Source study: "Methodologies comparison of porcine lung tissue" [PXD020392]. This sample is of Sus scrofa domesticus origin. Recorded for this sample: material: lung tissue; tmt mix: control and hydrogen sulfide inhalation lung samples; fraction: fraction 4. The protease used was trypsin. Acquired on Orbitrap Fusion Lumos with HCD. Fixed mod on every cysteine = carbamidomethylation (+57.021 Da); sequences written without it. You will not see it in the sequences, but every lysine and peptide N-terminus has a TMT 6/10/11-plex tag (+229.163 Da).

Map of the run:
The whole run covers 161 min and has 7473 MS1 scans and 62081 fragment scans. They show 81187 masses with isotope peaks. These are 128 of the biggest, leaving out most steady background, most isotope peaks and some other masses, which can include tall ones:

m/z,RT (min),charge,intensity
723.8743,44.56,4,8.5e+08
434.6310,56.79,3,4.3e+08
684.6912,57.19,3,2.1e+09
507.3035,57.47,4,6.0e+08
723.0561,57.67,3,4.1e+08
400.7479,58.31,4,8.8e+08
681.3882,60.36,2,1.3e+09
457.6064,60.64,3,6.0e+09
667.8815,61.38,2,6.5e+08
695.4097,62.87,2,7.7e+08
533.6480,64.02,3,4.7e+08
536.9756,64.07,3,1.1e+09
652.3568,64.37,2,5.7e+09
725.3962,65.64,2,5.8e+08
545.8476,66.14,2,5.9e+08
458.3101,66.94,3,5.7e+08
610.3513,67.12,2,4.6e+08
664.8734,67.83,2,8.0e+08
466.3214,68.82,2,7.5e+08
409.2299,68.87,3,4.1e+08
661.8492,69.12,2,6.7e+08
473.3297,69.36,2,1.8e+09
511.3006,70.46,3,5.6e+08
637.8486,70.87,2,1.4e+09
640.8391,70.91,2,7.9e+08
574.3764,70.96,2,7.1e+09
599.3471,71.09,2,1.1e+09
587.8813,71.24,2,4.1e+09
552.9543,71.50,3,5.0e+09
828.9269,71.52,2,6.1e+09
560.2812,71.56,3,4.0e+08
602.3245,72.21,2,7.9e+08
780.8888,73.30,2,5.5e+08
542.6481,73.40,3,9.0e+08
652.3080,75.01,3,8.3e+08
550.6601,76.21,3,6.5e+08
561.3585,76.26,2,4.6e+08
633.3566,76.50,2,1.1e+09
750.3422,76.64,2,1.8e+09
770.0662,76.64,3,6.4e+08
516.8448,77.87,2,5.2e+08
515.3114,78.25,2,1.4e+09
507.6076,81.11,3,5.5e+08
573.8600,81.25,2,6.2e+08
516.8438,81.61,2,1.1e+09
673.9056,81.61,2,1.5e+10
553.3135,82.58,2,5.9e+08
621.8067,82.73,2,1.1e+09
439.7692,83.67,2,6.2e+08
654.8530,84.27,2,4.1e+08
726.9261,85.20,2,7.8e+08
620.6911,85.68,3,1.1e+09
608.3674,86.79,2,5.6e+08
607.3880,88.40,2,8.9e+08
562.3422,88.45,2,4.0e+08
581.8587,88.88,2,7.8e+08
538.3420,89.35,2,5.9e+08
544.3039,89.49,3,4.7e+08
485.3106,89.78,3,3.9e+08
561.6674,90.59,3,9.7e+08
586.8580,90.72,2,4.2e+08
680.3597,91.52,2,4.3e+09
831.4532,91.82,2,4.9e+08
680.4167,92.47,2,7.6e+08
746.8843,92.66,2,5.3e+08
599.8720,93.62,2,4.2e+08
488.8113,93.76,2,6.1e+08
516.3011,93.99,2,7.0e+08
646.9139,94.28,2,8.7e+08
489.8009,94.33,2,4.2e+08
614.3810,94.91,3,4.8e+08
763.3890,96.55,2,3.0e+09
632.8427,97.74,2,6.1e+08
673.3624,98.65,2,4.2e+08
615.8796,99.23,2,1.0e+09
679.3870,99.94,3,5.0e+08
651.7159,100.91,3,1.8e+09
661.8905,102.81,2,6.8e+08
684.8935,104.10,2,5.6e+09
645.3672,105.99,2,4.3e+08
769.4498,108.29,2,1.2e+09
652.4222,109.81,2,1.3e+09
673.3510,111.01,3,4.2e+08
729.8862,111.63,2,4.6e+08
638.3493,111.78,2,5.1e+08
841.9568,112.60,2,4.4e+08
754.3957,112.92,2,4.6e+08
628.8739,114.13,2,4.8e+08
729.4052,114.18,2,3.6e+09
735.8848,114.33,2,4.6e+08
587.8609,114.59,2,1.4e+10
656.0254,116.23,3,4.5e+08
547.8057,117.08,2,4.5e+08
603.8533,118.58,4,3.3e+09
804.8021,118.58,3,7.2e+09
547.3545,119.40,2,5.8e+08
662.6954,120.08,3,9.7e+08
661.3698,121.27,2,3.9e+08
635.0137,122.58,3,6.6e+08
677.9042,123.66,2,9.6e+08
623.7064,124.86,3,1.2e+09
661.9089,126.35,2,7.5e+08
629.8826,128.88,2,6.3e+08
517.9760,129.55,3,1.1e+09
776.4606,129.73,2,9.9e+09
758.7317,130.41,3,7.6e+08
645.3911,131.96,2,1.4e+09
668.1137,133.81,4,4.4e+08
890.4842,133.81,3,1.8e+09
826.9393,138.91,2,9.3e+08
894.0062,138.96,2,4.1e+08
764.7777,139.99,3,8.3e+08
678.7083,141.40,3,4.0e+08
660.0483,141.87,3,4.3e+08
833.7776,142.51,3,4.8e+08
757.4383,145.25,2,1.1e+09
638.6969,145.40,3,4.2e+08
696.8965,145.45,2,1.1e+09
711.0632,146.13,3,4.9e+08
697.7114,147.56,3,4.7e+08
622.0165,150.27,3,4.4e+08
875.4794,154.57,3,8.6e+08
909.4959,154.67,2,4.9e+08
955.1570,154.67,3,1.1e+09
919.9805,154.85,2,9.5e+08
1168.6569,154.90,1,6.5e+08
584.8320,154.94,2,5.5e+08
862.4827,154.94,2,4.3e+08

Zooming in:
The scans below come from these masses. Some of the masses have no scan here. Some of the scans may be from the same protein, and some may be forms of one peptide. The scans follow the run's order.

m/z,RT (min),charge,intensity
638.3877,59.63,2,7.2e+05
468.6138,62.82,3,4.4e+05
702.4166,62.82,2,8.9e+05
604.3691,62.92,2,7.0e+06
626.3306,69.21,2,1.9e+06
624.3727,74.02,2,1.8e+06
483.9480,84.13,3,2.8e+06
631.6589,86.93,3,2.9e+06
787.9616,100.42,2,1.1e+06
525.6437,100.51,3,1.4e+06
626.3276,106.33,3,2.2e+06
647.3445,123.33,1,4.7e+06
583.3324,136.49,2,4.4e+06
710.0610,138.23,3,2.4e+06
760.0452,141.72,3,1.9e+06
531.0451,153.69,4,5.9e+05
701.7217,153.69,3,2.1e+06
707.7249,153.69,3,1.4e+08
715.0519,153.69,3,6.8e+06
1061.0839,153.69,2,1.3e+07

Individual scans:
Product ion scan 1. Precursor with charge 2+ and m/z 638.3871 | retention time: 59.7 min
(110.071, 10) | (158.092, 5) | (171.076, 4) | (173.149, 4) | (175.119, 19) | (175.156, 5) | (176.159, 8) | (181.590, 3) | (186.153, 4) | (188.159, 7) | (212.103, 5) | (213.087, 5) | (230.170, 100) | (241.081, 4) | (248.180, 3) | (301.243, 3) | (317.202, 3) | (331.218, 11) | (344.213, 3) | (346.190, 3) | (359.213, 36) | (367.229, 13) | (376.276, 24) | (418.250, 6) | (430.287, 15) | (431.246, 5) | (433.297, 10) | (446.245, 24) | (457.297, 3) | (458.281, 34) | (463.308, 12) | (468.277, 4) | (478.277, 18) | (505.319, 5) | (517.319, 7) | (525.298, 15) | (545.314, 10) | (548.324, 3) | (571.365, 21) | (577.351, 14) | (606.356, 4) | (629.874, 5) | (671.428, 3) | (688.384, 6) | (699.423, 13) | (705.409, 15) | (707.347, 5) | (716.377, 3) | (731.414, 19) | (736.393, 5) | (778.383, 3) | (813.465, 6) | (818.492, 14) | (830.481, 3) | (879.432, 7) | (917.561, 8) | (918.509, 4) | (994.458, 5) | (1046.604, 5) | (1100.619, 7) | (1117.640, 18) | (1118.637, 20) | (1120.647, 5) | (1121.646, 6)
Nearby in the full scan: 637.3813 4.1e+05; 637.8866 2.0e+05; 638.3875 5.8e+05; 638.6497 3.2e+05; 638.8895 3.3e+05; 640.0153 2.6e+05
Rank 1: EVIQNSK [0.99]
Fragment ions:
(110.071, 10) ? | (158.092, 5) ? | (171.076, 4) ? | (173.149, 4) ? | (175.119, 19) ? | (175.156, 5) ? | (176.159, 8) ? | (181.590, 3) ? | (186.153, 4) ? | (188.159, 7) ? | (212.103, 5) ? | (213.087, 5) ? | (230.170, 100) intact tag | (241.081, 4) ? | (248.180, 3) ? | (301.243, 3) ? | (317.202, 3) ? | (331.218, 11) a1 | (344.213, 3) ? | (346.190, 3) ? | (359.213, 36) b1 | (367.229, 13) ? | (376.276, 24) y1 | (418.250, 6) ? | (430.287, 15) a2 | (431.246, 5) ? | (433.297, 10) ? | (446.245, 24) ? | (457.297, 3) ? | (458.281, 34) b2 | (463.308, 12) y2 | (468.277, 4) ? | (478.277, 18) ? | (505.319, 5) ? | (517.319, 7) ? | (525.298, 15) ? | (545.314, 10) ? | (548.324, 3) ? | (571.365, 21) b3 | (577.351, 14) y3 | (606.356, 4) ? | (629.874, 5) precursor-17(2+) | (671.428, 3) a4 | (688.384, 6) y4-17 | (699.423, 13) b4 | (705.409, 15) y4 | (707.347, 5) ? | (716.377, 3) ? | (731.414, 19) ? | (736.393, 5) ? | (778.383, 3) ? | (813.465, 6) b5 | (818.492, 14) y5 | (830.481, 3) ? | (879.432, 7) ? | (917.561, 8) y6 | (918.509, 4) ? | (994.458, 5) ? | (1046.604, 5) ? | (1100.619, 7) ? | (1117.640, 18) ? | (1118.637, 20) ? | (1120.647, 5) ? | (1121.646, 6) ?

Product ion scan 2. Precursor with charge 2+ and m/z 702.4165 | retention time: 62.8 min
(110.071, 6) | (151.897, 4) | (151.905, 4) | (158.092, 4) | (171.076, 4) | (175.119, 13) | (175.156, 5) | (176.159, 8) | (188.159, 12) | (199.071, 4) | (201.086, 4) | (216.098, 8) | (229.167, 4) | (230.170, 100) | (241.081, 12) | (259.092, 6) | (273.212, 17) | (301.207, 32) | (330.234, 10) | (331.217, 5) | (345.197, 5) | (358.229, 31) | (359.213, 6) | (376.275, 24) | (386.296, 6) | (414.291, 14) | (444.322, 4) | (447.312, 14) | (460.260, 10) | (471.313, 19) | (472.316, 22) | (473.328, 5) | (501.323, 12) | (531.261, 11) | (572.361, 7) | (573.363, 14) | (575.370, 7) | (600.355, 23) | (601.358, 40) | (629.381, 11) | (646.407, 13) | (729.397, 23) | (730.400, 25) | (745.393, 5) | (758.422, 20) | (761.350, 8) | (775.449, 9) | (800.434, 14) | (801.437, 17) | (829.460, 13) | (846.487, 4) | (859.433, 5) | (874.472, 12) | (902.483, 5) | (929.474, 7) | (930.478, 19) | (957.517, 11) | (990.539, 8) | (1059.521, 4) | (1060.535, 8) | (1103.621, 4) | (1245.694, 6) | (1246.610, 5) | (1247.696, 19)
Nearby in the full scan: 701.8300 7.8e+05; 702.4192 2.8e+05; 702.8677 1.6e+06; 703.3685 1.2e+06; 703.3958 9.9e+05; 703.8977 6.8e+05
Rank 1: ALSQEAQAK [0.99]
Fragment ions:
(110.071, 6) ? | (151.897, 4) ? | (151.905, 4) ? | (158.092, 4) ? | (171.076, 4) ? | (175.119, 13) ? | (175.156, 5) ? | (176.159, 8) ? | (188.159, 12) ? | (199.071, 4) ? | (201.086, 4) ? | (216.098, 8) ? | (229.167, 4) ? | (230.170, 100) intact tag | (241.081, 12) ? | (259.092, 6) ? | (273.212, 17) a1 | (301.207, 32) b1 | (330.234, 10) ? | (331.217, 5) ? | (345.197, 5) ? | (358.229, 31) ? | (359.213, 6) ? | (376.275, 24) y1 | (386.296, 6) a2 | (414.291, 14) b2 | (444.322, 4) ? | (447.312, 14) y2 | (460.260, 10) ? | (471.313, 19) ? | (472.316, 22) ? | (473.328, 5) a3 | (501.323, 12) b3 | (531.261, 11) ? | (572.361, 7) ? | (573.363, 14) ? | (575.370, 7) y3 | (600.355, 23) ? | (601.358, 40) ? | (629.381, 11) b4 | (646.407, 13) y4 | (729.397, 23) ? | (730.400, 25) ? | (745.393, 5) ? | (758.422, 20) b5 | (761.350, 8) ? | (775.449, 9) y5 | (800.434, 14) ? | (801.437, 17) ? | (829.460, 13) b6 | (846.487, 4) ? | (859.433, 5) ? | (874.472, 12) ? | (902.483, 5) ? | (929.474, 7) ? | (930.478, 19) ? | (957.517, 11) b7 | (990.539, 8) y7 | (1059.521, 4) ? | (1060.535, 8) ? | (1103.621, 4) y8 | (1245.694, 6) ? | (1246.610, 5) ? | (1247.696, 19) ?
Looks chimeric with: DADLTNAAQTR, charge 2, m/z 702.87; its peaks: y1 175.119, b3 531.261, b5 745.393, b6 859.433, y8 874.472, b7 930.478, y10 1060.535

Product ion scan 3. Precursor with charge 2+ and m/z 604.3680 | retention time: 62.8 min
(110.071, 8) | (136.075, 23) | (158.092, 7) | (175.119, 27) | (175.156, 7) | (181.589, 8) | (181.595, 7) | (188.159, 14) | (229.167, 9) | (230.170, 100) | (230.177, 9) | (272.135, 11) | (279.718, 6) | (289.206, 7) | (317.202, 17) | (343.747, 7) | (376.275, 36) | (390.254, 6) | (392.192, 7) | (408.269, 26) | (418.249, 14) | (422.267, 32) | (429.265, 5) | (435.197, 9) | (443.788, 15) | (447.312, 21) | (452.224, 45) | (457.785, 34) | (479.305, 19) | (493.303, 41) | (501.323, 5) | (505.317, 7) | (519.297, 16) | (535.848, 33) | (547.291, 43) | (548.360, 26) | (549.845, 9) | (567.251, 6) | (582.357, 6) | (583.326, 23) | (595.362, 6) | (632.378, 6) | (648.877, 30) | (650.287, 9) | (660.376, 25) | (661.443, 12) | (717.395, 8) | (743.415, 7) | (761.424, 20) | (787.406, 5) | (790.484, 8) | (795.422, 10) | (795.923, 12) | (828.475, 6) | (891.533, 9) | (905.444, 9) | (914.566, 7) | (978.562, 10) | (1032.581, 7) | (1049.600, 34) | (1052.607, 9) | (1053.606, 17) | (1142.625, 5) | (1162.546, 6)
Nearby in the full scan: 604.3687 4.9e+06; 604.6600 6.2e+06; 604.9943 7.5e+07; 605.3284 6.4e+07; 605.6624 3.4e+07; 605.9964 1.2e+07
Rank 1: STELTAK [0.99]
Fragment ions:
(110.071, 8) ? | (136.075, 23) ? | (158.092, 7) ? | (175.119, 27) ? | (175.156, 7) ? | (181.589, 8) ? | (181.595, 7) ? | (188.159, 14) ? | (229.167, 9) ? | (230.170, 100) intact tag | (230.177, 9) ? | (272.135, 11) ? | (279.718, 6) ? | (289.206, 7) a1 | (317.202, 17) b1 | (343.747, 7) ? | (376.275, 36) y1 | (390.254, 6) a2 | (392.192, 7) ? | (408.269, 26) ? | (418.249, 14) b2 | (422.267, 32) ? | (429.265, 5) ? | (435.197, 9) ? | (443.788, 15) ? | (447.312, 21) y2 | (452.224, 45) ? | (457.785, 34) ? | (479.305, 19) ? | (493.303, 41) ? | (501.323, 5) ? | (505.317, 7) ? | (519.297, 16) a3 | (535.848, 33) ? | (547.291, 43) b3 | (548.360, 26) y3 | (549.845, 9) ? | (567.251, 6) ? | (582.357, 6) ? | (583.326, 23) ? | (595.362, 6) precursor-18(2+) | (632.378, 6) a4 | (648.877, 30) ? | (650.287, 9) ? | (660.376, 25) b4 | (661.443, 12) y4 | (717.395, 8) ? | (743.415, 7) b5-18 | (761.424, 20) b5 | (787.406, 5) ? | (790.484, 8) y5 | (795.422, 10) ? | (795.923, 12) ? | (828.475, 6) ? | (891.533, 9) y6 | (905.444, 9) ? | (914.566, 7) ? | (978.562, 10) ? | (1032.581, 7) ? | (1049.600, 34) ? | (1052.607, 9) ? | (1053.606, 17) ? | (1142.625, 5) ? | (1162.546, 6) ?

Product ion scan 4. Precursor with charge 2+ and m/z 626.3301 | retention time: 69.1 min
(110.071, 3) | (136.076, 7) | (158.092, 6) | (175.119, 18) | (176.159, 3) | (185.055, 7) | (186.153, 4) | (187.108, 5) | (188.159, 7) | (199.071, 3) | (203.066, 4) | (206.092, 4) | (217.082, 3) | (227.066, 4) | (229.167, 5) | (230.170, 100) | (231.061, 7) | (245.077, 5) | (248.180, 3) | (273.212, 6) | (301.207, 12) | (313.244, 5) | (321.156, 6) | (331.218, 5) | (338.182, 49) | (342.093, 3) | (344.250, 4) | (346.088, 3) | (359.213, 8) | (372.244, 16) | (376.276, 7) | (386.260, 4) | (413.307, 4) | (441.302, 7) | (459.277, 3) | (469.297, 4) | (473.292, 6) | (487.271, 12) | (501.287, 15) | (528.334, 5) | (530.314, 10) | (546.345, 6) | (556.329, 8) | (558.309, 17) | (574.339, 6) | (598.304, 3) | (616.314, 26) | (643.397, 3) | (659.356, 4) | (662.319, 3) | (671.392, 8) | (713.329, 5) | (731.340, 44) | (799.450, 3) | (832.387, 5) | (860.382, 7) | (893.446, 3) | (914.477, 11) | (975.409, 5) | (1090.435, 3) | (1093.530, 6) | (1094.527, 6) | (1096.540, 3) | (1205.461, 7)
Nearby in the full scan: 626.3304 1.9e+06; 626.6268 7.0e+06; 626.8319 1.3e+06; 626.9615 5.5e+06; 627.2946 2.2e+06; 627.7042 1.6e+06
Rank 1: EQALQDYR [0.99]
Fragment ions:
(110.071, 3) ? | (136.076, 7) imm. Y | (158.092, 6) y1-17 | (175.119, 18) y1 | (176.159, 3) ? | (185.055, 7) ? | (186.153, 4) ? | (187.108, 5) ? | (188.159, 7) ? | (199.071, 3) ? | (203.066, 4) ? | (206.092, 4) ? | (217.082, 3) ? | (227.066, 4) ? | (229.167, 5) ? | (230.170, 100) intact tag | (231.061, 7) ? | (245.077, 5) ? | (248.180, 3) ? | (273.212, 6) ? | (301.207, 12) ? | (313.244, 5) ? | (321.156, 6) y2-17 | (331.218, 5) a1 | (338.182, 49) y2 | (342.093, 3) ? | (344.250, 4) ? | (346.088, 3) ? | (359.213, 8) b1 | (372.244, 16) ? | (376.276, 7) ? | (386.260, 4) ? | (413.307, 4) ? | (441.302, 7) ? | (459.277, 3) a2 | (469.297, 4) ? | (473.292, 6) ? | (487.271, 12) b2 | (501.287, 15) ? | (528.334, 5) ? | (530.314, 10) a3 | (546.345, 6) ? | (556.329, 8) ? | (558.309, 17) b3 | (574.339, 6) ? | (598.304, 3) ? | (616.314, 26) ? | (643.397, 3) a4 | (659.356, 4) ? | (662.319, 3) ? | (671.392, 8) b4 | (713.329, 5) ? | (731.340, 44) ? | (799.450, 3) b5 | (832.387, 5) ? | (860.382, 7) ? | (893.446, 3) y7 | (914.477, 11) b6 | (975.409, 5) ? | (1090.435, 3) ? | (1093.530, 6) ? | (1094.527, 6) ? | (1096.540, 3) ? | (1205.461, 7) ?

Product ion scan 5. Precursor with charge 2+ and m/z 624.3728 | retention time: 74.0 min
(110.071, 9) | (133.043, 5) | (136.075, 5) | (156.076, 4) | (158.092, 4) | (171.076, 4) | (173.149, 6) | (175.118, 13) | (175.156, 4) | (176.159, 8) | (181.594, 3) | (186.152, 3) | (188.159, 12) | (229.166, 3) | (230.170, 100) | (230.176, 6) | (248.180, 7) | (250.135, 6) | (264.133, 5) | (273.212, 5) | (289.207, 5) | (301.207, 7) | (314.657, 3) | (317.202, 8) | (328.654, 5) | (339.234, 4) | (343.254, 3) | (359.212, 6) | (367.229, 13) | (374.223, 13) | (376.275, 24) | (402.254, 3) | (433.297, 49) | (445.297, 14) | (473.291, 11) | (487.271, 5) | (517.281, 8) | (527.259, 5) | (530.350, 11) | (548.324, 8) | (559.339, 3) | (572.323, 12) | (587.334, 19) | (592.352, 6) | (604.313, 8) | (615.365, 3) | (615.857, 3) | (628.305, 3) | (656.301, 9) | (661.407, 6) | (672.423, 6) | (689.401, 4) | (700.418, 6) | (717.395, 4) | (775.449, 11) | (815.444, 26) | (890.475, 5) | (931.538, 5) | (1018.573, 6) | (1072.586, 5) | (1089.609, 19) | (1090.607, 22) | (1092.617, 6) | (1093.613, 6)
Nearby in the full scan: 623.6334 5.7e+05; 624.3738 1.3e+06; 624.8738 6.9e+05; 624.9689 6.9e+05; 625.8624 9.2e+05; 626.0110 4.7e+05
Rank 1: SGVNLDGK [0.99]
Fragment ions:
(110.071, 9) ? | (133.043, 5) ? | (136.075, 5) ? | (156.076, 4) ? | (158.092, 4) ? | (171.076, 4) ? | (173.149, 6) ? | (175.118, 13) ? | (175.156, 4) ? | (176.159, 8) ? | (181.594, 3) ? | (186.152, 3) ? | (188.159, 12) ? | (229.166, 3) ? | (230.170, 100) intact tag | (230.176, 6) ? | (248.180, 7) ? | (250.135, 6) ? | (264.133, 5) ? | (273.212, 5) ? | (289.207, 5) a1 | (301.207, 7) ? | (314.657, 3) ? | (317.202, 8) b1 | (328.654, 5) ? | (339.234, 4) ? | (343.254, 3) ? | (359.212, 6) ? | (367.229, 13) ? | (374.223, 13) b2 | (376.275, 24) y1 | (402.254, 3) ? | (433.297, 49) y2 | (445.297, 14) a3 | (473.291, 11) b3 | (487.271, 5) ? | (517.281, 8) ? | (527.259, 5) ? | (530.350, 11) ? | (548.324, 8) y3 | (559.339, 3) a4 | (572.323, 12) ? | (587.334, 19) b4 | (592.352, 6) ? | (604.313, 8) ? | (615.365, 3) precursor-18(2+) | (615.857, 3) precursor-17(2+) | (628.305, 3) ? | (656.301, 9) ? | (661.407, 6) y4 | (672.423, 6) a5 | (689.401, 4) ? | (700.418, 6) b5 | (717.395, 4) ? | (775.449, 11) y5 | (815.444, 26) b6 | (890.475, 5) ? | (931.538, 5) y7 | (1018.573, 6) ? | (1072.586, 5) ? | (1089.609, 19) ? | (1090.607, 22) ? | (1092.617, 6) ? | (1093.613, 6) ?

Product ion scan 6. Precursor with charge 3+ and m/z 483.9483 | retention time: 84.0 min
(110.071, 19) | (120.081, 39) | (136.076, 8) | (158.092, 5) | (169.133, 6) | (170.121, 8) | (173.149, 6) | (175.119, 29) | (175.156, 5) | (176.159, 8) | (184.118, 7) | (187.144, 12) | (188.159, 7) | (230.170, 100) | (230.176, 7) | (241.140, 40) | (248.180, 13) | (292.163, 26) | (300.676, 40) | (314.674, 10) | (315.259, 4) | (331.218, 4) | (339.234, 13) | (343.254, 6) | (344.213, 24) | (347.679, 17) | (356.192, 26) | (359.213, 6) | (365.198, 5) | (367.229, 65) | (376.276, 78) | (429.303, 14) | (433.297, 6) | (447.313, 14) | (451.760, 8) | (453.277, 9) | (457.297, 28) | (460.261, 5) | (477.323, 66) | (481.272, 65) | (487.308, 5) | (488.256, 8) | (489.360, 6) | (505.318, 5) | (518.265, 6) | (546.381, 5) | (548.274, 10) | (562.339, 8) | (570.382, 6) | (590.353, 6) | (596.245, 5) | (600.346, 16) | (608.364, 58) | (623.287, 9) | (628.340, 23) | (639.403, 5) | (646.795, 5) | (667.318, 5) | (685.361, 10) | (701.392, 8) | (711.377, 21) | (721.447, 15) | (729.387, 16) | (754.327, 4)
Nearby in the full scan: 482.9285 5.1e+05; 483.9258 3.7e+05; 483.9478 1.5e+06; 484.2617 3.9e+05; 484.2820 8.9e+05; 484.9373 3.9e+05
Rank 1: HNFTIMTK [0.99]
Fragment ions:
(110.071, 19) imm. H | (120.081, 39) imm. F | (136.076, 8) ? | (158.092, 5) ? | (169.133, 6) ? | (170.121, 8) ? | (173.149, 6) ? | (175.119, 29) ? | (175.156, 5) ? | (176.159, 8) ? | (184.118, 7) b1(2+) | (187.144, 12) ? | (188.159, 7) ? | (230.170, 100) intact tag | (230.176, 7) ? | (241.140, 40) b2(2+) | (248.180, 13) ? | (292.163, 26) ? | (300.676, 40) ? | (314.674, 10) b3(2+) | (315.259, 4) ? | (331.218, 4) ? | (339.234, 13) a1 | (343.254, 6) ? | (344.213, 24) ? | (347.679, 17) ? | (356.192, 26) b4-18(2+) | (359.213, 6) ? | (365.198, 5) b4(2+) | (367.229, 65) b1 | (376.276, 78) y1 | (429.303, 14) ? | (433.297, 6) ? | (447.313, 14) ? | (451.760, 8) ? | (453.277, 9) a2 | (457.297, 28) ? | (460.261, 5) ? | (477.323, 66) y2 | (481.272, 65) b2 | (487.308, 5) ? | (488.256, 8) ? | (489.360, 6) ? | (505.318, 5) ? | (518.265, 6) ? | (546.381, 5) ? | (548.274, 10) ? | (562.339, 8) ? | (570.382, 6) ? | (590.353, 6) y3-18 | (596.245, 5) ? | (600.346, 16) a3 | (608.364, 58) y3 | (623.287, 9) ? | (628.340, 23) b3 | (639.403, 5) ? | (646.795, 5) ? | (667.318, 5) ? | (685.361, 10) ? | (701.392, 8) a4 | (711.377, 21) b4-18 | (721.447, 15) y4 | (729.387, 16) b4 | (754.327, 4) ?

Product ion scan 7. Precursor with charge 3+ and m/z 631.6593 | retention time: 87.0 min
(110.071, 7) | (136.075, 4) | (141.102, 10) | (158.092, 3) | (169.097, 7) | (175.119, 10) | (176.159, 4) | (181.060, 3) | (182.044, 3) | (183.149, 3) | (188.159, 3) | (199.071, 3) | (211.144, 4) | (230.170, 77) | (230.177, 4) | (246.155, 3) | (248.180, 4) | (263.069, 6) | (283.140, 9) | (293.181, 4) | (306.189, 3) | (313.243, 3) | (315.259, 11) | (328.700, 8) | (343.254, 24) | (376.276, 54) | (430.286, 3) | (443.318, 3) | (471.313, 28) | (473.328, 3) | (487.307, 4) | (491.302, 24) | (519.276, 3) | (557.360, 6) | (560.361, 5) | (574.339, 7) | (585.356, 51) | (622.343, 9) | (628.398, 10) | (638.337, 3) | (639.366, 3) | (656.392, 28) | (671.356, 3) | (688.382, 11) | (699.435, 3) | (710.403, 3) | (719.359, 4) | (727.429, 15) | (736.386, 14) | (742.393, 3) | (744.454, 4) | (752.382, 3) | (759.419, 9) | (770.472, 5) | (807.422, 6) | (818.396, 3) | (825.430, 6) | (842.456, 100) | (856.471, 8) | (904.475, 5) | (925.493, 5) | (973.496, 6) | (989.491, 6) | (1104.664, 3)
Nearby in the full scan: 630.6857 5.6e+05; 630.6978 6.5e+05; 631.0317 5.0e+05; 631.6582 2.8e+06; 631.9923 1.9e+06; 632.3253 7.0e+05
Rank 1: LQNAADM[Oxidation]PANMDK [0.99]
Fragment ions:
(110.071, 7) ? | (136.075, 4) ? | (141.102, 10) internal PA-28 | (158.092, 3) ? | (169.097, 7) internal PA | (175.119, 10) ? | (176.159, 4) ? | (181.060, 3) ? | (182.044, 3) ? | (183.149, 3) ? | (188.159, 3) ? | (199.071, 3) ? | (211.144, 4) ? | (230.170, 77) intact tag | (230.177, 4) ? | (246.155, 3) y2(2+) | (248.180, 4) ? | (263.069, 6) internal DM[Oxidation] | (283.140, 9) internal PAN | (293.181, 4) ? | (306.189, 3) ? | (313.243, 3) ? | (315.259, 11) a1 | (328.700, 8) ? | (343.254, 24) b1 | (376.276, 54) y1 | (430.286, 3) ? | (443.318, 3) a2 | (471.313, 28) b2 | (473.328, 3) ? | (487.307, 4) ? | (491.302, 24) y2 | (519.276, 3) ? | (557.360, 6) a3 | (560.361, 5) ? | (574.339, 7) ? | (585.356, 51) b3 | (622.343, 9) y3 | (628.398, 10) a4 | (638.337, 3) ? | (639.366, 3) b4-17 | (656.392, 28) b4 | (671.356, 3) ? | (688.382, 11) ? | (699.435, 3) a5 | (710.403, 3) b5-17 | (719.359, 4) y4-17 | (727.429, 15) b5 | (736.386, 14) y4 | (742.393, 3) ? | (744.454, 4) ? | (752.382, 3) ? | (759.419, 9) ? | (770.472, 5) ? | (807.422, 6) y5 | (818.396, 3) ? | (825.430, 6) b6-17 | (842.456, 100) b6 | (856.471, 8) ? | (904.475, 5) y6 | (925.493, 5) b7-64 | (973.496, 6) ? | (989.491, 6) b7 | (1104.664, 3) ?

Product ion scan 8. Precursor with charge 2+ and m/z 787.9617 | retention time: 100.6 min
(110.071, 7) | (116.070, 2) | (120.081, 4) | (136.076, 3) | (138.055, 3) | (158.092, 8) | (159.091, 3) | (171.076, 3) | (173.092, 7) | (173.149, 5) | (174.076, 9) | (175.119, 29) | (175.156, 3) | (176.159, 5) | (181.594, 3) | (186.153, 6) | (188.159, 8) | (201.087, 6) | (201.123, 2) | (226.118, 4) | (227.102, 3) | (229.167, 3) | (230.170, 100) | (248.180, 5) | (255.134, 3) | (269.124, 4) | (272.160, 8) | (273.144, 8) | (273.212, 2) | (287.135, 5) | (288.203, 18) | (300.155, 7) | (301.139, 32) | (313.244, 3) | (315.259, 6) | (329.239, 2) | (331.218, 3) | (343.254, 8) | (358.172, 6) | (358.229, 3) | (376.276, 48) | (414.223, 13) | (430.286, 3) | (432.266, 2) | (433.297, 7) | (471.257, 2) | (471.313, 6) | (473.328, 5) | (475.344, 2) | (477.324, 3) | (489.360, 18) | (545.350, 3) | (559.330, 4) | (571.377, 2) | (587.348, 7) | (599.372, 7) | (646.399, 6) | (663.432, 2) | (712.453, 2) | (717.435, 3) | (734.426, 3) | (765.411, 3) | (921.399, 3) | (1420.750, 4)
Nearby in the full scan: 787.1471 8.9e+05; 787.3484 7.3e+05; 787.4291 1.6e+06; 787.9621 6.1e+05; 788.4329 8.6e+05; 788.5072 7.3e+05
Rank 1: LQQLEEQTK [0.99]
Fragment ions:
(110.071, 7) ? | (116.070, 2) ? | (120.081, 4) ? | (136.076, 3) ? | (138.055, 3) ? | (158.092, 8) ? | (159.091, 3) ? | (171.076, 3) ? | (173.092, 7) ? | (173.149, 5) ? | (174.076, 9) ? | (175.119, 29) ? | (175.156, 3) ? | (176.159, 5) ? | (181.594, 3) ? | (186.153, 6) ? | (188.159, 8) ? | (201.087, 6) ? | (201.123, 2) ? | (226.118, 4) ? | (227.102, 3) ? | (229.167, 3) ? | (230.170, 100) intact tag | (248.180, 5) ? | (255.134, 3) ? | (269.124, 4) ? | (272.160, 8) ? | (273.144, 8) ? | (273.212, 2) ? | (287.135, 5) ? | (288.203, 18) ? | (300.155, 7) ? | (301.139, 32) ? | (313.244, 3) ? | (315.259, 6) a1 | (329.239, 2) ? | (331.218, 3) ? | (343.254, 8) b1 | (358.172, 6) ? | (358.229, 3) ? | (376.276, 48) y1 | (414.223, 13) ? | (430.286, 3) ? | (432.266, 2) ? | (433.297, 7) ? | (471.257, 2) ? | (471.313, 6) b2 | (473.328, 5) ? | (475.344, 2) ? | (477.324, 3) y2 | (489.360, 18) ? | (545.350, 3) ? | (559.330, 4) ? | (571.377, 2) a3 | (587.348, 7) ? | (599.372, 7) b3 | (646.399, 6) ? | (663.432, 2) ? | (712.453, 2) b4 | (717.435, 3) ? | (734.426, 3) y4 | (765.411, 3) ? | (921.399, 3) ? | (1420.750, 4) ?

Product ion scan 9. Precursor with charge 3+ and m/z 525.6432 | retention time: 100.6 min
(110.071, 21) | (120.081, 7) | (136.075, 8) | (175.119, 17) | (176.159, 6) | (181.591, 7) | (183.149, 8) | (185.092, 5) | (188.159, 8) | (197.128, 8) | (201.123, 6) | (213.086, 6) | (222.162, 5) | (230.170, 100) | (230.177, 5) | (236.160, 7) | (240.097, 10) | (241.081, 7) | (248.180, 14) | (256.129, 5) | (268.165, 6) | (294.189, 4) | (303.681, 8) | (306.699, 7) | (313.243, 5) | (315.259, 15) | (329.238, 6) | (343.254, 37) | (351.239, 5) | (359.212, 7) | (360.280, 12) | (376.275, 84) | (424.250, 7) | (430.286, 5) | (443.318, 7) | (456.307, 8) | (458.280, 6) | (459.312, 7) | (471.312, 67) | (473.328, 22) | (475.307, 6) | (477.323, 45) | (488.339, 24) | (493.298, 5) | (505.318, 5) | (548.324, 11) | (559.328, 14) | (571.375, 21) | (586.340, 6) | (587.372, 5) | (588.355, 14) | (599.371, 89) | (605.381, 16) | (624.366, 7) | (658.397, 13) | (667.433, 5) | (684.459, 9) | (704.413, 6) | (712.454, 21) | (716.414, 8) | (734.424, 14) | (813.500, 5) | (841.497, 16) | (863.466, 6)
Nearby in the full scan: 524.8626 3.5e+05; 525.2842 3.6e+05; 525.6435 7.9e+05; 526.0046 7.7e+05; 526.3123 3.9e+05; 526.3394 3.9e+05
The same neutral mass as scan 8, in a different charge state and at about the same time. Recurring here: scan 8's b1, b2, b3, b4, y1, y2 and y4.
Rank 1: LQQLEEQTK [0.99]
Fragment ions:
(110.071, 21) ? | (120.081, 7) ? | (136.075, 8) ? | (175.119, 17) ? | (176.159, 6) ? | (181.591, 7) ? | (183.149, 8) ? | (185.092, 5) ? | (188.159, 8) ? | (197.128, 8) ? | (201.123, 6) ? | (213.086, 6) ? | (222.162, 5) ? | (230.170, 100) intact tag | (230.177, 5) ? | (236.160, 7) ? | (240.097, 10) ? | (241.081, 7) ? | (248.180, 14) ? | (256.129, 5) ? | (268.165, 6) ? | (294.189, 4) y3-18(2+) | (303.681, 8) ? | (306.699, 7) ? | (313.243, 5) ? | (315.259, 15) a1 | (329.238, 6) ? | (343.254, 37) b1 | (351.239, 5) ? | (359.212, 7) ? | (360.280, 12) ? | (376.275, 84) y1 | (424.250, 7) ? | (430.286, 5) ? | (443.318, 7) a2 | (456.307, 8) ? | (458.280, 6) ? | (459.312, 7) y2-18 | (471.312, 67) b2 | (473.328, 22) ? | (475.307, 6) ? | (477.323, 45) y2 | (488.339, 24) ? | (493.298, 5) ? | (505.318, 5) ? | (548.324, 11) ? | (559.328, 14) ? | (571.375, 21) a3 | (586.340, 6) ? | (587.372, 5) y3-18 | (588.355, 14) y3-17 | (599.371, 89) b3 | (605.381, 16) y3 | (624.366, 7) ? | (658.397, 13) ? | (667.433, 5) ? | (684.459, 9) a4 | (704.413, 6) ? | (712.454, 21) b4 | (716.414, 8) y4-18 | (734.424, 14) y4 | (813.500, 5) a5 | (841.497, 16) b5 | (863.466, 6) y5

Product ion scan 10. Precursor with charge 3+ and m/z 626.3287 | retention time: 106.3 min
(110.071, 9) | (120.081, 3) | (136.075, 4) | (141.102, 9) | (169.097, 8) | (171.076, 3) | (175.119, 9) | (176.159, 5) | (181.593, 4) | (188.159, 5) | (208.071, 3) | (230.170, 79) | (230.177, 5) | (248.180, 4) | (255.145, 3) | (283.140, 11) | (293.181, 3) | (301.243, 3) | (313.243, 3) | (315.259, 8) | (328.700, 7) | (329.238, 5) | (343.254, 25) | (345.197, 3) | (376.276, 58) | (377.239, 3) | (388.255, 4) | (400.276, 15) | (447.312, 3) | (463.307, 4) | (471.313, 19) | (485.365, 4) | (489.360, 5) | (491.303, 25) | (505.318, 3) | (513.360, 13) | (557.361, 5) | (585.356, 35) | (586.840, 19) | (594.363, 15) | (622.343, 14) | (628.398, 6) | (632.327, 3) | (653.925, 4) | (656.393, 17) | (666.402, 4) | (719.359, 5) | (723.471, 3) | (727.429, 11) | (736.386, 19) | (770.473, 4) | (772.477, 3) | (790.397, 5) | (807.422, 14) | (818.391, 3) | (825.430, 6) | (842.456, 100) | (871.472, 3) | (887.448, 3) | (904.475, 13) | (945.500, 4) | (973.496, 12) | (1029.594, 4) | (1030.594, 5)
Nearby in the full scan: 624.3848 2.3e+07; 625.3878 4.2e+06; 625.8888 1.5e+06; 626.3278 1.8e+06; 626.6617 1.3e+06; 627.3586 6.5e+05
Against scan 7, this peptide measures about 15.99 Da lighter. Shared peaks include scan 7's b5, b6, y1, y2, y3, y4, y5 and y6. Moved by the same mass: scan 7's b7 to 973.496.
Rank 1: LQNAADMPANMDK [0.99]
Fragment ions:
(110.071, 9) ? | (120.081, 3) ? | (136.075, 4) ? | (141.102, 9) internal PA-28 | (169.097, 8) internal PA | (171.076, 3) ? | (175.119, 9) ? | (176.159, 5) ? | (181.593, 4) ? | (188.159, 5) ? | (208.071, 3) ? | (230.170, 79) intact tag | (230.177, 5) ? | (248.180, 4) ? | (255.145, 3) ? | (283.140, 11) internal PAN | (293.181, 3) ? | (301.243, 3) ? | (313.243, 3) ? | (315.259, 8) a1 | (328.700, 7) ? | (329.238, 5) ? | (343.254, 25) b1 | (345.197, 3) ? | (376.276, 58) y1 | (377.239, 3) ? | (388.255, 4) ? | (400.276, 15) ? | (447.312, 3) ? | (463.307, 4) ? | (471.313, 19) b2 | (485.365, 4) ? | (489.360, 5) ? | (491.303, 25) y2 | (505.318, 3) ? | (513.360, 13) ? | (557.361, 5) a3 | (585.356, 35) b3 | (586.840, 19) ? | (594.363, 15) ? | (622.343, 14) y3 | (628.398, 6) a4 | (632.327, 3) ? | (653.925, 4) ? | (656.393, 17) b4 | (666.402, 4) ? | (719.359, 5) y4-17 | (723.471, 3) ? | (727.429, 11) b5 | (736.386, 19) y4 | (770.473, 4) ? | (772.477, 3) ? | (790.397, 5) y5-17 | (807.422, 14) y5 | (818.391, 3) ? | (825.430, 6) b6-17 | (842.456, 100) b6 | (871.472, 3) ? | (887.448, 3) y6-17 | (904.475, 13) y6 | (945.500, 4) a7 | (973.496, 12) b7 | (1029.594, 4) ? | (1030.594, 5) ?

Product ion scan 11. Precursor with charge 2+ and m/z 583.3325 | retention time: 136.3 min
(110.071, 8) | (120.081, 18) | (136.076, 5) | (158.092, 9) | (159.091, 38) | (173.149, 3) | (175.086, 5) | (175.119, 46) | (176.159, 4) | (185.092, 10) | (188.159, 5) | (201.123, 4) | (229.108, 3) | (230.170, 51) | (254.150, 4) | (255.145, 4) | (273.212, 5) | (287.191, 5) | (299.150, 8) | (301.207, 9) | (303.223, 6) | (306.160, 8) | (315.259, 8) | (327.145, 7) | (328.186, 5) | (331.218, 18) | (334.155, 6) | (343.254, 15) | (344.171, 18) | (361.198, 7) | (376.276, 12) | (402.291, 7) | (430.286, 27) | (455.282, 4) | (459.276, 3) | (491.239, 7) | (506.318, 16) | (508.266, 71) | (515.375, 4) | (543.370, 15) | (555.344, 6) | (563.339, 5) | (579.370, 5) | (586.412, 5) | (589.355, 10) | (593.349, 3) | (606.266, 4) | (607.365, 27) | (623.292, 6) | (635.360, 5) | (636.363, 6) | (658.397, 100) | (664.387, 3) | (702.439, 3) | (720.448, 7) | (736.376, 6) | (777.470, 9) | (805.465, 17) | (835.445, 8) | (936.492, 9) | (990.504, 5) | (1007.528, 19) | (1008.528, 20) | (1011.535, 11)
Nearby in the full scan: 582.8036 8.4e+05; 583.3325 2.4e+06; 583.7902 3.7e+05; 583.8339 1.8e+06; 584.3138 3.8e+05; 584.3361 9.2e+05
Rank 1: TVIDFWR [0.50]; else TVLDFWR [0.50]
These differ only by I and L, which have the same mass.
Fragment ions under the best match:
(110.071, 8) ? | (120.081, 18) imm. F | (136.076, 5) ? | (158.092, 9) y1-17 | (159.091, 38) imm. W | (173.149, 3) ? | (175.086, 5) ? | (175.119, 46) y1 | (176.159, 4) ? | (185.092, 10) ? | (188.159, 5) ? | (201.123, 4) ? | (229.108, 3) ? | (230.170, 51) intact tag | (254.150, 4) ? | (255.145, 4) ? | (273.212, 5) ? | (287.191, 5) ? | (299.150, 8) ? | (301.207, 9) ? | (303.223, 6) a1 | (306.160, 8) internal FW-28 | (315.259, 8) ? | (327.145, 7) ? | (328.186, 5) internal VID | (331.218, 18) b1 | (334.155, 6) internal FW | (343.254, 15) ? | (344.171, 18) y2-17 | (361.198, 7) y2 | (376.276, 12) ? | (402.291, 7) a2 | (430.286, 27) b2 | (455.282, 4) ? | (459.276, 3) ? | (491.239, 7) y3-17 | (506.318, 16) ? | (508.266, 71) y3 | (515.375, 4) a3 | (543.370, 15) b3 | (555.344, 6) ? | (563.339, 5) ? | (579.370, 5) ? | (586.412, 5) ? | (589.355, 10) ? | (593.349, 3) ? | (606.266, 4) y4-17 | (607.365, 27) ? | (623.292, 6) y4 | (635.360, 5) ? | (636.363, 6) ? | (658.397, 100) b4 | (664.387, 3) ? | (702.439, 3) ? | (720.448, 7) ? | (736.376, 6) y5 | (777.470, 9) a5 | (805.465, 17) b5 | (835.445, 8) y6 | (936.492, 9) ? | (990.504, 5) ? | (1007.528, 19) ? | (1008.528, 20) ? | (1011.535, 11) ?

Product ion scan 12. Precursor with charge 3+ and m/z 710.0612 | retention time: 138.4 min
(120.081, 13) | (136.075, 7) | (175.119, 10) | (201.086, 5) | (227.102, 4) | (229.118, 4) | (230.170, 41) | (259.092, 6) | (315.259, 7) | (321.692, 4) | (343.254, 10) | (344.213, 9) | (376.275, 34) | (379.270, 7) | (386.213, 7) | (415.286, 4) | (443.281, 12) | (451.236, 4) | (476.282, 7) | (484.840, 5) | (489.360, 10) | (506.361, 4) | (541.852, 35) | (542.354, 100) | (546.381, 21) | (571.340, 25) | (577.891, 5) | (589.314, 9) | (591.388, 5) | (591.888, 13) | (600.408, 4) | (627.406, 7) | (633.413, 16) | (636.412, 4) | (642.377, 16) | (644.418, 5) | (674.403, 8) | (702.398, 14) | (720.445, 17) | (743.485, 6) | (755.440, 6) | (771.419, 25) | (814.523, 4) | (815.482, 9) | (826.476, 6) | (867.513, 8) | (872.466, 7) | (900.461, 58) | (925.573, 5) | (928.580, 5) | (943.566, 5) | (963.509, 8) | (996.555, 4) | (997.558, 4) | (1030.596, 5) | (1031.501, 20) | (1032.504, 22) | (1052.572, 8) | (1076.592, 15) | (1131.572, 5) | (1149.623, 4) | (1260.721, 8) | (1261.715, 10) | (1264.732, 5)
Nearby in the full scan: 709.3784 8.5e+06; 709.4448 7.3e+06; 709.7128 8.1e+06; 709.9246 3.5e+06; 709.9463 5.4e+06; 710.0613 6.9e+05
Rank 1: none found
Seems to contain ions of: NVQAEEMVEFSSGLK, charge 3, m/z 709.38; its peaks: y1 376.275, b2 443.281, y2 489.360, y3 546.381, b3 571.340, y4 633.413, b4 642.377, y5 720.445, b5 771.419, y6 867.513, b6 900.461, y7 996.555, b7 1031.501

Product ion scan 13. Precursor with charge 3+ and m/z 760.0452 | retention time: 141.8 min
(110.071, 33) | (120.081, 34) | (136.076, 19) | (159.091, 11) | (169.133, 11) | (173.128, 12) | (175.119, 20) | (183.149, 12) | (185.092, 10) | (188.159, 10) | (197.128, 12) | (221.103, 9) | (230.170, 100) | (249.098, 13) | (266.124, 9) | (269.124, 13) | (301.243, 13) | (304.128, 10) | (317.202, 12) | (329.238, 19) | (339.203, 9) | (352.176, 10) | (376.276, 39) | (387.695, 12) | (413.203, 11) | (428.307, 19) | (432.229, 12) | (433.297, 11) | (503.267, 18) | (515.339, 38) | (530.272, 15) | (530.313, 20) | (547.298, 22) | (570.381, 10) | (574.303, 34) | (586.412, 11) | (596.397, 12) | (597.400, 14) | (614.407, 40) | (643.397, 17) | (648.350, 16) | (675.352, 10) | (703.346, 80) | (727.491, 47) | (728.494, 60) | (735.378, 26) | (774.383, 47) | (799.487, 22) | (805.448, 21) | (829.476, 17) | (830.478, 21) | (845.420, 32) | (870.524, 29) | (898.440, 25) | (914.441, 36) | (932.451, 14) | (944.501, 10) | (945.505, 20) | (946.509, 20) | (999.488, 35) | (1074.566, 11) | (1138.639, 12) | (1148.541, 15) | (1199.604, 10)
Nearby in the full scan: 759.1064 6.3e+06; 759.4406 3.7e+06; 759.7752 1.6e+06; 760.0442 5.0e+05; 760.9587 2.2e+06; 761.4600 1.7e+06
Rank 1: SDAAEAASFSITYSTPFGAR [0.99]
Fragment ions:
(110.071, 33) ? | (120.081, 34) imm. F | (136.076, 19) imm. Y | (159.091, 11) ? | (169.133, 11) ? | (173.128, 12) ? | (175.119, 20) y1 | (183.149, 12) ? | (185.092, 10) ? | (188.159, 10) ? | (197.128, 12) ? | (221.103, 9) ? | (230.170, 100) intact tag | (249.098, 13) ? | (266.124, 9) ? | (269.124, 13) ? | (301.243, 13) ? | (304.128, 10) ? | (317.202, 12) b1 | (329.238, 19) ? | (339.203, 9) ? | (352.176, 10) ? | (376.276, 39) ? | (387.695, 12) ? | (413.203, 11) ? | (428.307, 19) ? | (432.229, 12) b2 | (433.297, 11) ? | (503.267, 18) b3 | (515.339, 38) ? | (530.272, 15) y5-17 | (530.313, 20) ? | (547.298, 22) y5 | (570.381, 10) ? | (574.303, 34) b4 | (586.412, 11) ? | (596.397, 12) ? | (597.400, 14) ? | (614.407, 40) ? | (643.397, 17) ? | (648.350, 16) y6 | (675.352, 10) a5 | (703.346, 80) b5 | (727.491, 47) ? | (728.494, 60) ? | (735.378, 26) y7 | (774.383, 47) b6 | (799.487, 22) ? | (805.448, 21) ? | (829.476, 17) ? | (830.478, 21) ? | (845.420, 32) b7 | (870.524, 29) ? | (898.440, 25) y8 | (914.441, 36) b8-18 | (932.451, 14) b8 | (944.501, 10) ? | (945.505, 20) ? | (946.509, 20) ? | (999.488, 35) y9 | (1074.566, 11) ? | (1138.639, 12) ? | (1148.541, 15) b10-18 | (1199.604, 10) y11

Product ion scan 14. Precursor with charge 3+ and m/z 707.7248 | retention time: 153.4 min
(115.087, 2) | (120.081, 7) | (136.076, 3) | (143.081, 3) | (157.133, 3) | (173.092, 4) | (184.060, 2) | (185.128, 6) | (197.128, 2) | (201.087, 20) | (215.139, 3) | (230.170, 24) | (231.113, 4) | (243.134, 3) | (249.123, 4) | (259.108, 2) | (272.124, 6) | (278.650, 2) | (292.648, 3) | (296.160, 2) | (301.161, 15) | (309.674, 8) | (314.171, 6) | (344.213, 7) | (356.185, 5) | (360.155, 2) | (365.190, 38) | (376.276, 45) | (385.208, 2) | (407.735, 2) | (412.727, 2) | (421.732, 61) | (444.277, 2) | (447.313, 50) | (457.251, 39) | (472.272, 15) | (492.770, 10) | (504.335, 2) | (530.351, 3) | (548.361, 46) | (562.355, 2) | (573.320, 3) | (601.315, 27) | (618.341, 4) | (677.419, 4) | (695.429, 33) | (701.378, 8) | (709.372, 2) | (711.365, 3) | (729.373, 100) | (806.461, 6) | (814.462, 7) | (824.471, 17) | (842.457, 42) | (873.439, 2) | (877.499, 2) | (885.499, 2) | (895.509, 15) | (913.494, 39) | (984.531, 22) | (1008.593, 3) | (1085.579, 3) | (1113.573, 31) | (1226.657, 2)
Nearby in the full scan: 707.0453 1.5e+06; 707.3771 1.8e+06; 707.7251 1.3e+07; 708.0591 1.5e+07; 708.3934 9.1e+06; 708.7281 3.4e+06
Rank 1: NQEQLAAELAEFTAK [0.99]
Fragment ions:
(115.087, 2) internal AA-28 | (120.081, 7) imm. F | (136.076, 3) ? | (143.081, 3) internal AA | (157.133, 3) internal LA-28 | (173.092, 4) internal TA | (184.060, 2) ? | (185.128, 6) internal LA | (197.128, 2) ? | (201.087, 20) internal AE | (215.139, 3) internal EL-28 | (230.170, 24) intact tag | (231.113, 4) internal FT-18 | (243.134, 3) internal EL | (249.123, 4) internal FT | (259.108, 2) ? | (272.124, 6) internal AAE | (278.650, 2) ? | (292.648, 3) ? | (296.160, 2) internal AEL-18 | (301.161, 15) ? | (309.674, 8) ? | (314.171, 6) internal AEL | (344.213, 7) b1 | (356.185, 5) ? | (360.155, 2) ? | (365.190, 38) ? | (376.276, 45) y1 | (385.208, 2) internal LAAE | (407.735, 2) ? | (412.727, 2) ? | (421.732, 61) ? | (444.277, 2) a2 | (447.313, 50) y2 | (457.251, 39) ? | (472.272, 15) b2 | (492.770, 10) ? | (504.335, 2) ? | (530.351, 3) y3-18 | (548.361, 46) y3 | (562.355, 2) ? | (573.320, 3) a3 | (601.315, 27) b3 | (618.341, 4) ? | (677.419, 4) y4-18 | (695.429, 33) y4 | (701.378, 8) a4 | (709.372, 2) ? | (711.365, 3) b4-18 | (729.373, 100) b4 | (806.461, 6) y5-18 | (814.462, 7) a5 | (824.471, 17) y5 | (842.457, 42) b5 | (873.439, 2) ? | (877.499, 2) y6-18 | (885.499, 2) a6 | (895.509, 15) y6 | (913.494, 39) b6 | (984.531, 22) b7 | (1008.593, 3) y7 | (1085.579, 3) a8 | (1113.573, 31) b8 | (1226.657, 2) b9

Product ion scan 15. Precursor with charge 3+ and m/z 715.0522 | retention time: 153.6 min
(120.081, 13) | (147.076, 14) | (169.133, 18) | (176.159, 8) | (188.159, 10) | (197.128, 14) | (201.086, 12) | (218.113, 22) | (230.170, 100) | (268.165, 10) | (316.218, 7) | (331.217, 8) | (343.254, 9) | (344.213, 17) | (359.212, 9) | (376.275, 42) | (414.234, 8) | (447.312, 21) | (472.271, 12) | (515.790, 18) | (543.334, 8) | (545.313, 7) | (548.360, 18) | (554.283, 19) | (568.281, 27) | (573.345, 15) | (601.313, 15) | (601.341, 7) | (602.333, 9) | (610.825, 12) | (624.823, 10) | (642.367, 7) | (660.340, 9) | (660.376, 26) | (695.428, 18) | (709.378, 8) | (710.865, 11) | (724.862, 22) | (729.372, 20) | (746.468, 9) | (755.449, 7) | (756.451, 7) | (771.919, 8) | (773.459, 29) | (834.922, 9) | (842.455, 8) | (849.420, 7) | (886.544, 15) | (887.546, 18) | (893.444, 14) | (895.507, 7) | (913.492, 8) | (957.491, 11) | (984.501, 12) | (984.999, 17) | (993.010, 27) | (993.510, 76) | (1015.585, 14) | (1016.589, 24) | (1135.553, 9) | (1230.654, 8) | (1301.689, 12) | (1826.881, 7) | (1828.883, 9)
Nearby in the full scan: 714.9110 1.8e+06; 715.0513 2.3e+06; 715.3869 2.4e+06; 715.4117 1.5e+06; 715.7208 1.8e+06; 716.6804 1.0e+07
Against scan 14, this peptide measures about 21.98 Da heavier. Recurring here: scan 14's b4, b5, b6, y1, y2, y3, y4 and y6. Moved by the same mass: scan 14's b8 to 1135.553.
Rank 1: NQEQLAAELAEFTAK with a sodium ion in place of a proton (+21.982 Da); the site is not settled [0.90]
Fragment ions:
(120.081, 13) imm. F | (147.076, 14) ? | (169.133, 18) ? | (176.159, 8) ? | (188.159, 10) ? | (197.128, 14) ? | (201.086, 12) ? | (218.113, 22) ? | (230.170, 100) intact tag | (268.165, 10) ? | (316.218, 7) a1 | (331.217, 8) ? | (343.254, 9) ? | (344.213, 17) b1 | (359.212, 9) ? | (376.275, 42) y1 | (414.234, 8) ? | (447.312, 21) y2 | (472.271, 12) b2 | (515.790, 18) ? | (543.334, 8) ? | (545.313, 7) ? | (548.360, 18) y3 | (554.283, 19) ? | (568.281, 27) ? | (573.345, 15) ? | (601.313, 15) b3 | (601.341, 7) ? | (602.333, 9) ? | (610.825, 12) ? | (624.823, 10) ? | (642.367, 7) ? | (660.340, 9) ? | (660.376, 26) ? | (695.428, 18) y4 | (709.378, 8) precursor-17(3+) | (710.865, 11) ? | (724.862, 22) ? | (729.372, 20) b4 | (746.468, 9) ? | (755.449, 7) ? | (756.451, 7) ? | (771.919, 8) y12(2+) | (773.459, 29) ? | (834.922, 9) ? | (842.455, 8) b5 | (849.420, 7) ? | (886.544, 15) ? | (887.546, 18) ? | (893.444, 14) ? | (895.507, 7) y6 | (913.492, 8) b6 | (957.491, 11) ? | (984.501, 12) ? | (984.999, 17) ? | (993.010, 27) ? | (993.510, 76) ? | (1015.585, 14) ? | (1016.589, 24) ? | (1135.553, 9) b8 | (1230.654, 8) y9 | (1301.689, 12) y10 | (1826.881, 7) ? | (1828.883, 9) ?

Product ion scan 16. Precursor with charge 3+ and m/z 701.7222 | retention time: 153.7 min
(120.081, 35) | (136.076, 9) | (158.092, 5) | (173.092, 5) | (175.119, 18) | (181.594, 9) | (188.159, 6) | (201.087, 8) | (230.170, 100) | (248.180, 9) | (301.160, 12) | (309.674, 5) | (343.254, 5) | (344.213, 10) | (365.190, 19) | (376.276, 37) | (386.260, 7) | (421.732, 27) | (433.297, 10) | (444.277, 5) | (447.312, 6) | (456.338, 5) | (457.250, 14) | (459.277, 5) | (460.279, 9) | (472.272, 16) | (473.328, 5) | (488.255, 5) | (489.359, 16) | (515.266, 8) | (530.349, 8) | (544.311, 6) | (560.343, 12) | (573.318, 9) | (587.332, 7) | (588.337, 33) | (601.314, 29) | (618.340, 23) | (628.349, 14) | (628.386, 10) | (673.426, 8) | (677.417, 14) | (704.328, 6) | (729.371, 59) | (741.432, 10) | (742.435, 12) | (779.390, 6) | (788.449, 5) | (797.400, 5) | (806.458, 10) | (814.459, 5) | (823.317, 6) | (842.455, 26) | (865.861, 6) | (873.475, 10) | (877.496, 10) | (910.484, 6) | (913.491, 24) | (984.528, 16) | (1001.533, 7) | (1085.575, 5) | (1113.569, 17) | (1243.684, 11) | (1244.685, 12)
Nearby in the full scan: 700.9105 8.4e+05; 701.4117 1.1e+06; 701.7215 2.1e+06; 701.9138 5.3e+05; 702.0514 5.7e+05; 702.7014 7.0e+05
Relative to scan 14, the neutral mass is about 18.01 Da lighter. The peaks in common include scan 14's b3, b4, b5, b6, b7, b8, y1 and y2. Shifted by that mass: scan 14's y3 to 530.349, y4 to 677.417, y5 to 806.458, y6 to 877.496.
Rank 1: NQEQLAAELAEFT[Dehydrated]AK [0.90]
Fragment ions:
(120.081, 35) imm. F | (136.076, 9) ? | (158.092, 5) ? | (173.092, 5) internal AE-28 | (175.119, 18) ? | (181.594, 9) ? | (188.159, 6) ? | (201.087, 8) internal AE | (230.170, 100) intact tag | (248.180, 9) ? | (301.160, 12) ? | (309.674, 5) ? | (343.254, 5) ? | (344.213, 10) b1 | (365.190, 19) ? | (376.276, 37) y1 | (386.260, 7) ? | (421.732, 27) ? | (433.297, 10) ? | (444.277, 5) a2 | (447.312, 6) y2 | (456.338, 5) ? | (457.250, 14) ? | (459.277, 5) ? | (460.279, 9) ? | (472.272, 16) b2 | (473.328, 5) ? | (488.255, 5) ? | (489.359, 16) ? | (515.266, 8) ? | (530.349, 8) y3 | (544.311, 6) ? | (560.343, 12) ? | (573.318, 9) a3 | (587.332, 7) ? | (588.337, 33) ? | (601.314, 29) b3 | (618.340, 23) ? | (628.349, 14) ? | (628.386, 10) ? | (673.426, 8) ? | (677.417, 14) y4 | (704.328, 6) ? | (729.371, 59) b4 | (741.432, 10) ? | (742.435, 12) ? | (779.390, 6) ? | (788.449, 5) y5-18 | (797.400, 5) ? | (806.458, 10) y5 | (814.459, 5) a5 | (823.317, 6) ? | (842.455, 26) b5 | (865.861, 6) ? | (873.475, 10) ? | (877.496, 10) y6 | (910.484, 6) ? | (913.491, 24) b6 | (984.528, 16) b7 | (1001.533, 7) ? | (1085.575, 5) a8 | (1113.569, 17) b8 | (1243.684, 11) y10-18 | (1244.685, 12) y10-18 iso1

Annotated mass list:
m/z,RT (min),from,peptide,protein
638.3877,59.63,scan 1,EVIQNSK,MTHFD1L
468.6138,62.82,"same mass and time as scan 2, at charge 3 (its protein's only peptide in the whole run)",ALSQEAQAK,Syntaxin-11 (A0A8D0VXC6) (rests on one peptide)
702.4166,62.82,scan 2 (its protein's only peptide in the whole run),ALSQEAQAK,Syntaxin-11 (A0A8D0VXC6) (rests on one peptide)
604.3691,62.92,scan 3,STELTAK,PTPN12
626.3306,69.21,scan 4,EQALQDYR,Bridging integrator 3 (A0A8D0JAJ7)
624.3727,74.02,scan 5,SGVNLDGK,MTHFD1L
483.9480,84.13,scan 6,HNFTIMTK,CAB39
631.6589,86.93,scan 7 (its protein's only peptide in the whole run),LQNAADM[Oxidation]PANMDK,NT5C2 (rests on one peptide)
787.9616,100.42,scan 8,LQQLEEQTK,Bridging integrator 3 (A0A8D0JAJ7)
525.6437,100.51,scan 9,LQQLEEQTK,Bridging integrator 3 (A0A8D0JAJ7)
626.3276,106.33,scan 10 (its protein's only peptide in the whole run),LQNAADMPANMDK,NT5C2 (rests on one peptide)
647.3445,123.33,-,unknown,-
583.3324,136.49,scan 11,TVIDFWR (I or L uncertain),PTPN12
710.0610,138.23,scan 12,unknown,-
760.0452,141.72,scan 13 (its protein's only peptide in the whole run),SDAAEAASFSITYSTPFGAR,Thrombomodulin (B3STX8) (rests on one peptide)
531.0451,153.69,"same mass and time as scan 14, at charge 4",NQEQLAAELAEFTAK,RDX
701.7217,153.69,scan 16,NQEQLAAELAEFT[Dehydrated]AK,RDX
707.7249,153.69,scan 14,NQEQLAAELAEFTAK,RDX
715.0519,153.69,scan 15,"NQEQLAAELAEFTAK and a sodium ion in place of a proton (+21.982 Da), position not fixed by the fragments",RDX
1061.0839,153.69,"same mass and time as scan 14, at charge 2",NQEQLAAELAEFTAK,RDX

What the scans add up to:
- Scans 1 and 5: 2 peptides of Monofunctional C1-tetrahydrofolate synthase, mitochondrial (MTHFD1L, A0A8D0YL44). These scans cover residues 75-81 and 212-219 of its 975 residues.
- Scans 3 and 11: 2 peptides of protein-tyrosine-phosphatase (PTPN12, A0A287BKD5). These scans cover residues 113-119 and 412-418 of its 784 residues.
- Scans 4, 8 and 9: 2 peptides of Bridging integrator 3 (A0A8D0JAJ7). These scans cover residues 102-110 and 200-207 of its 324 residues.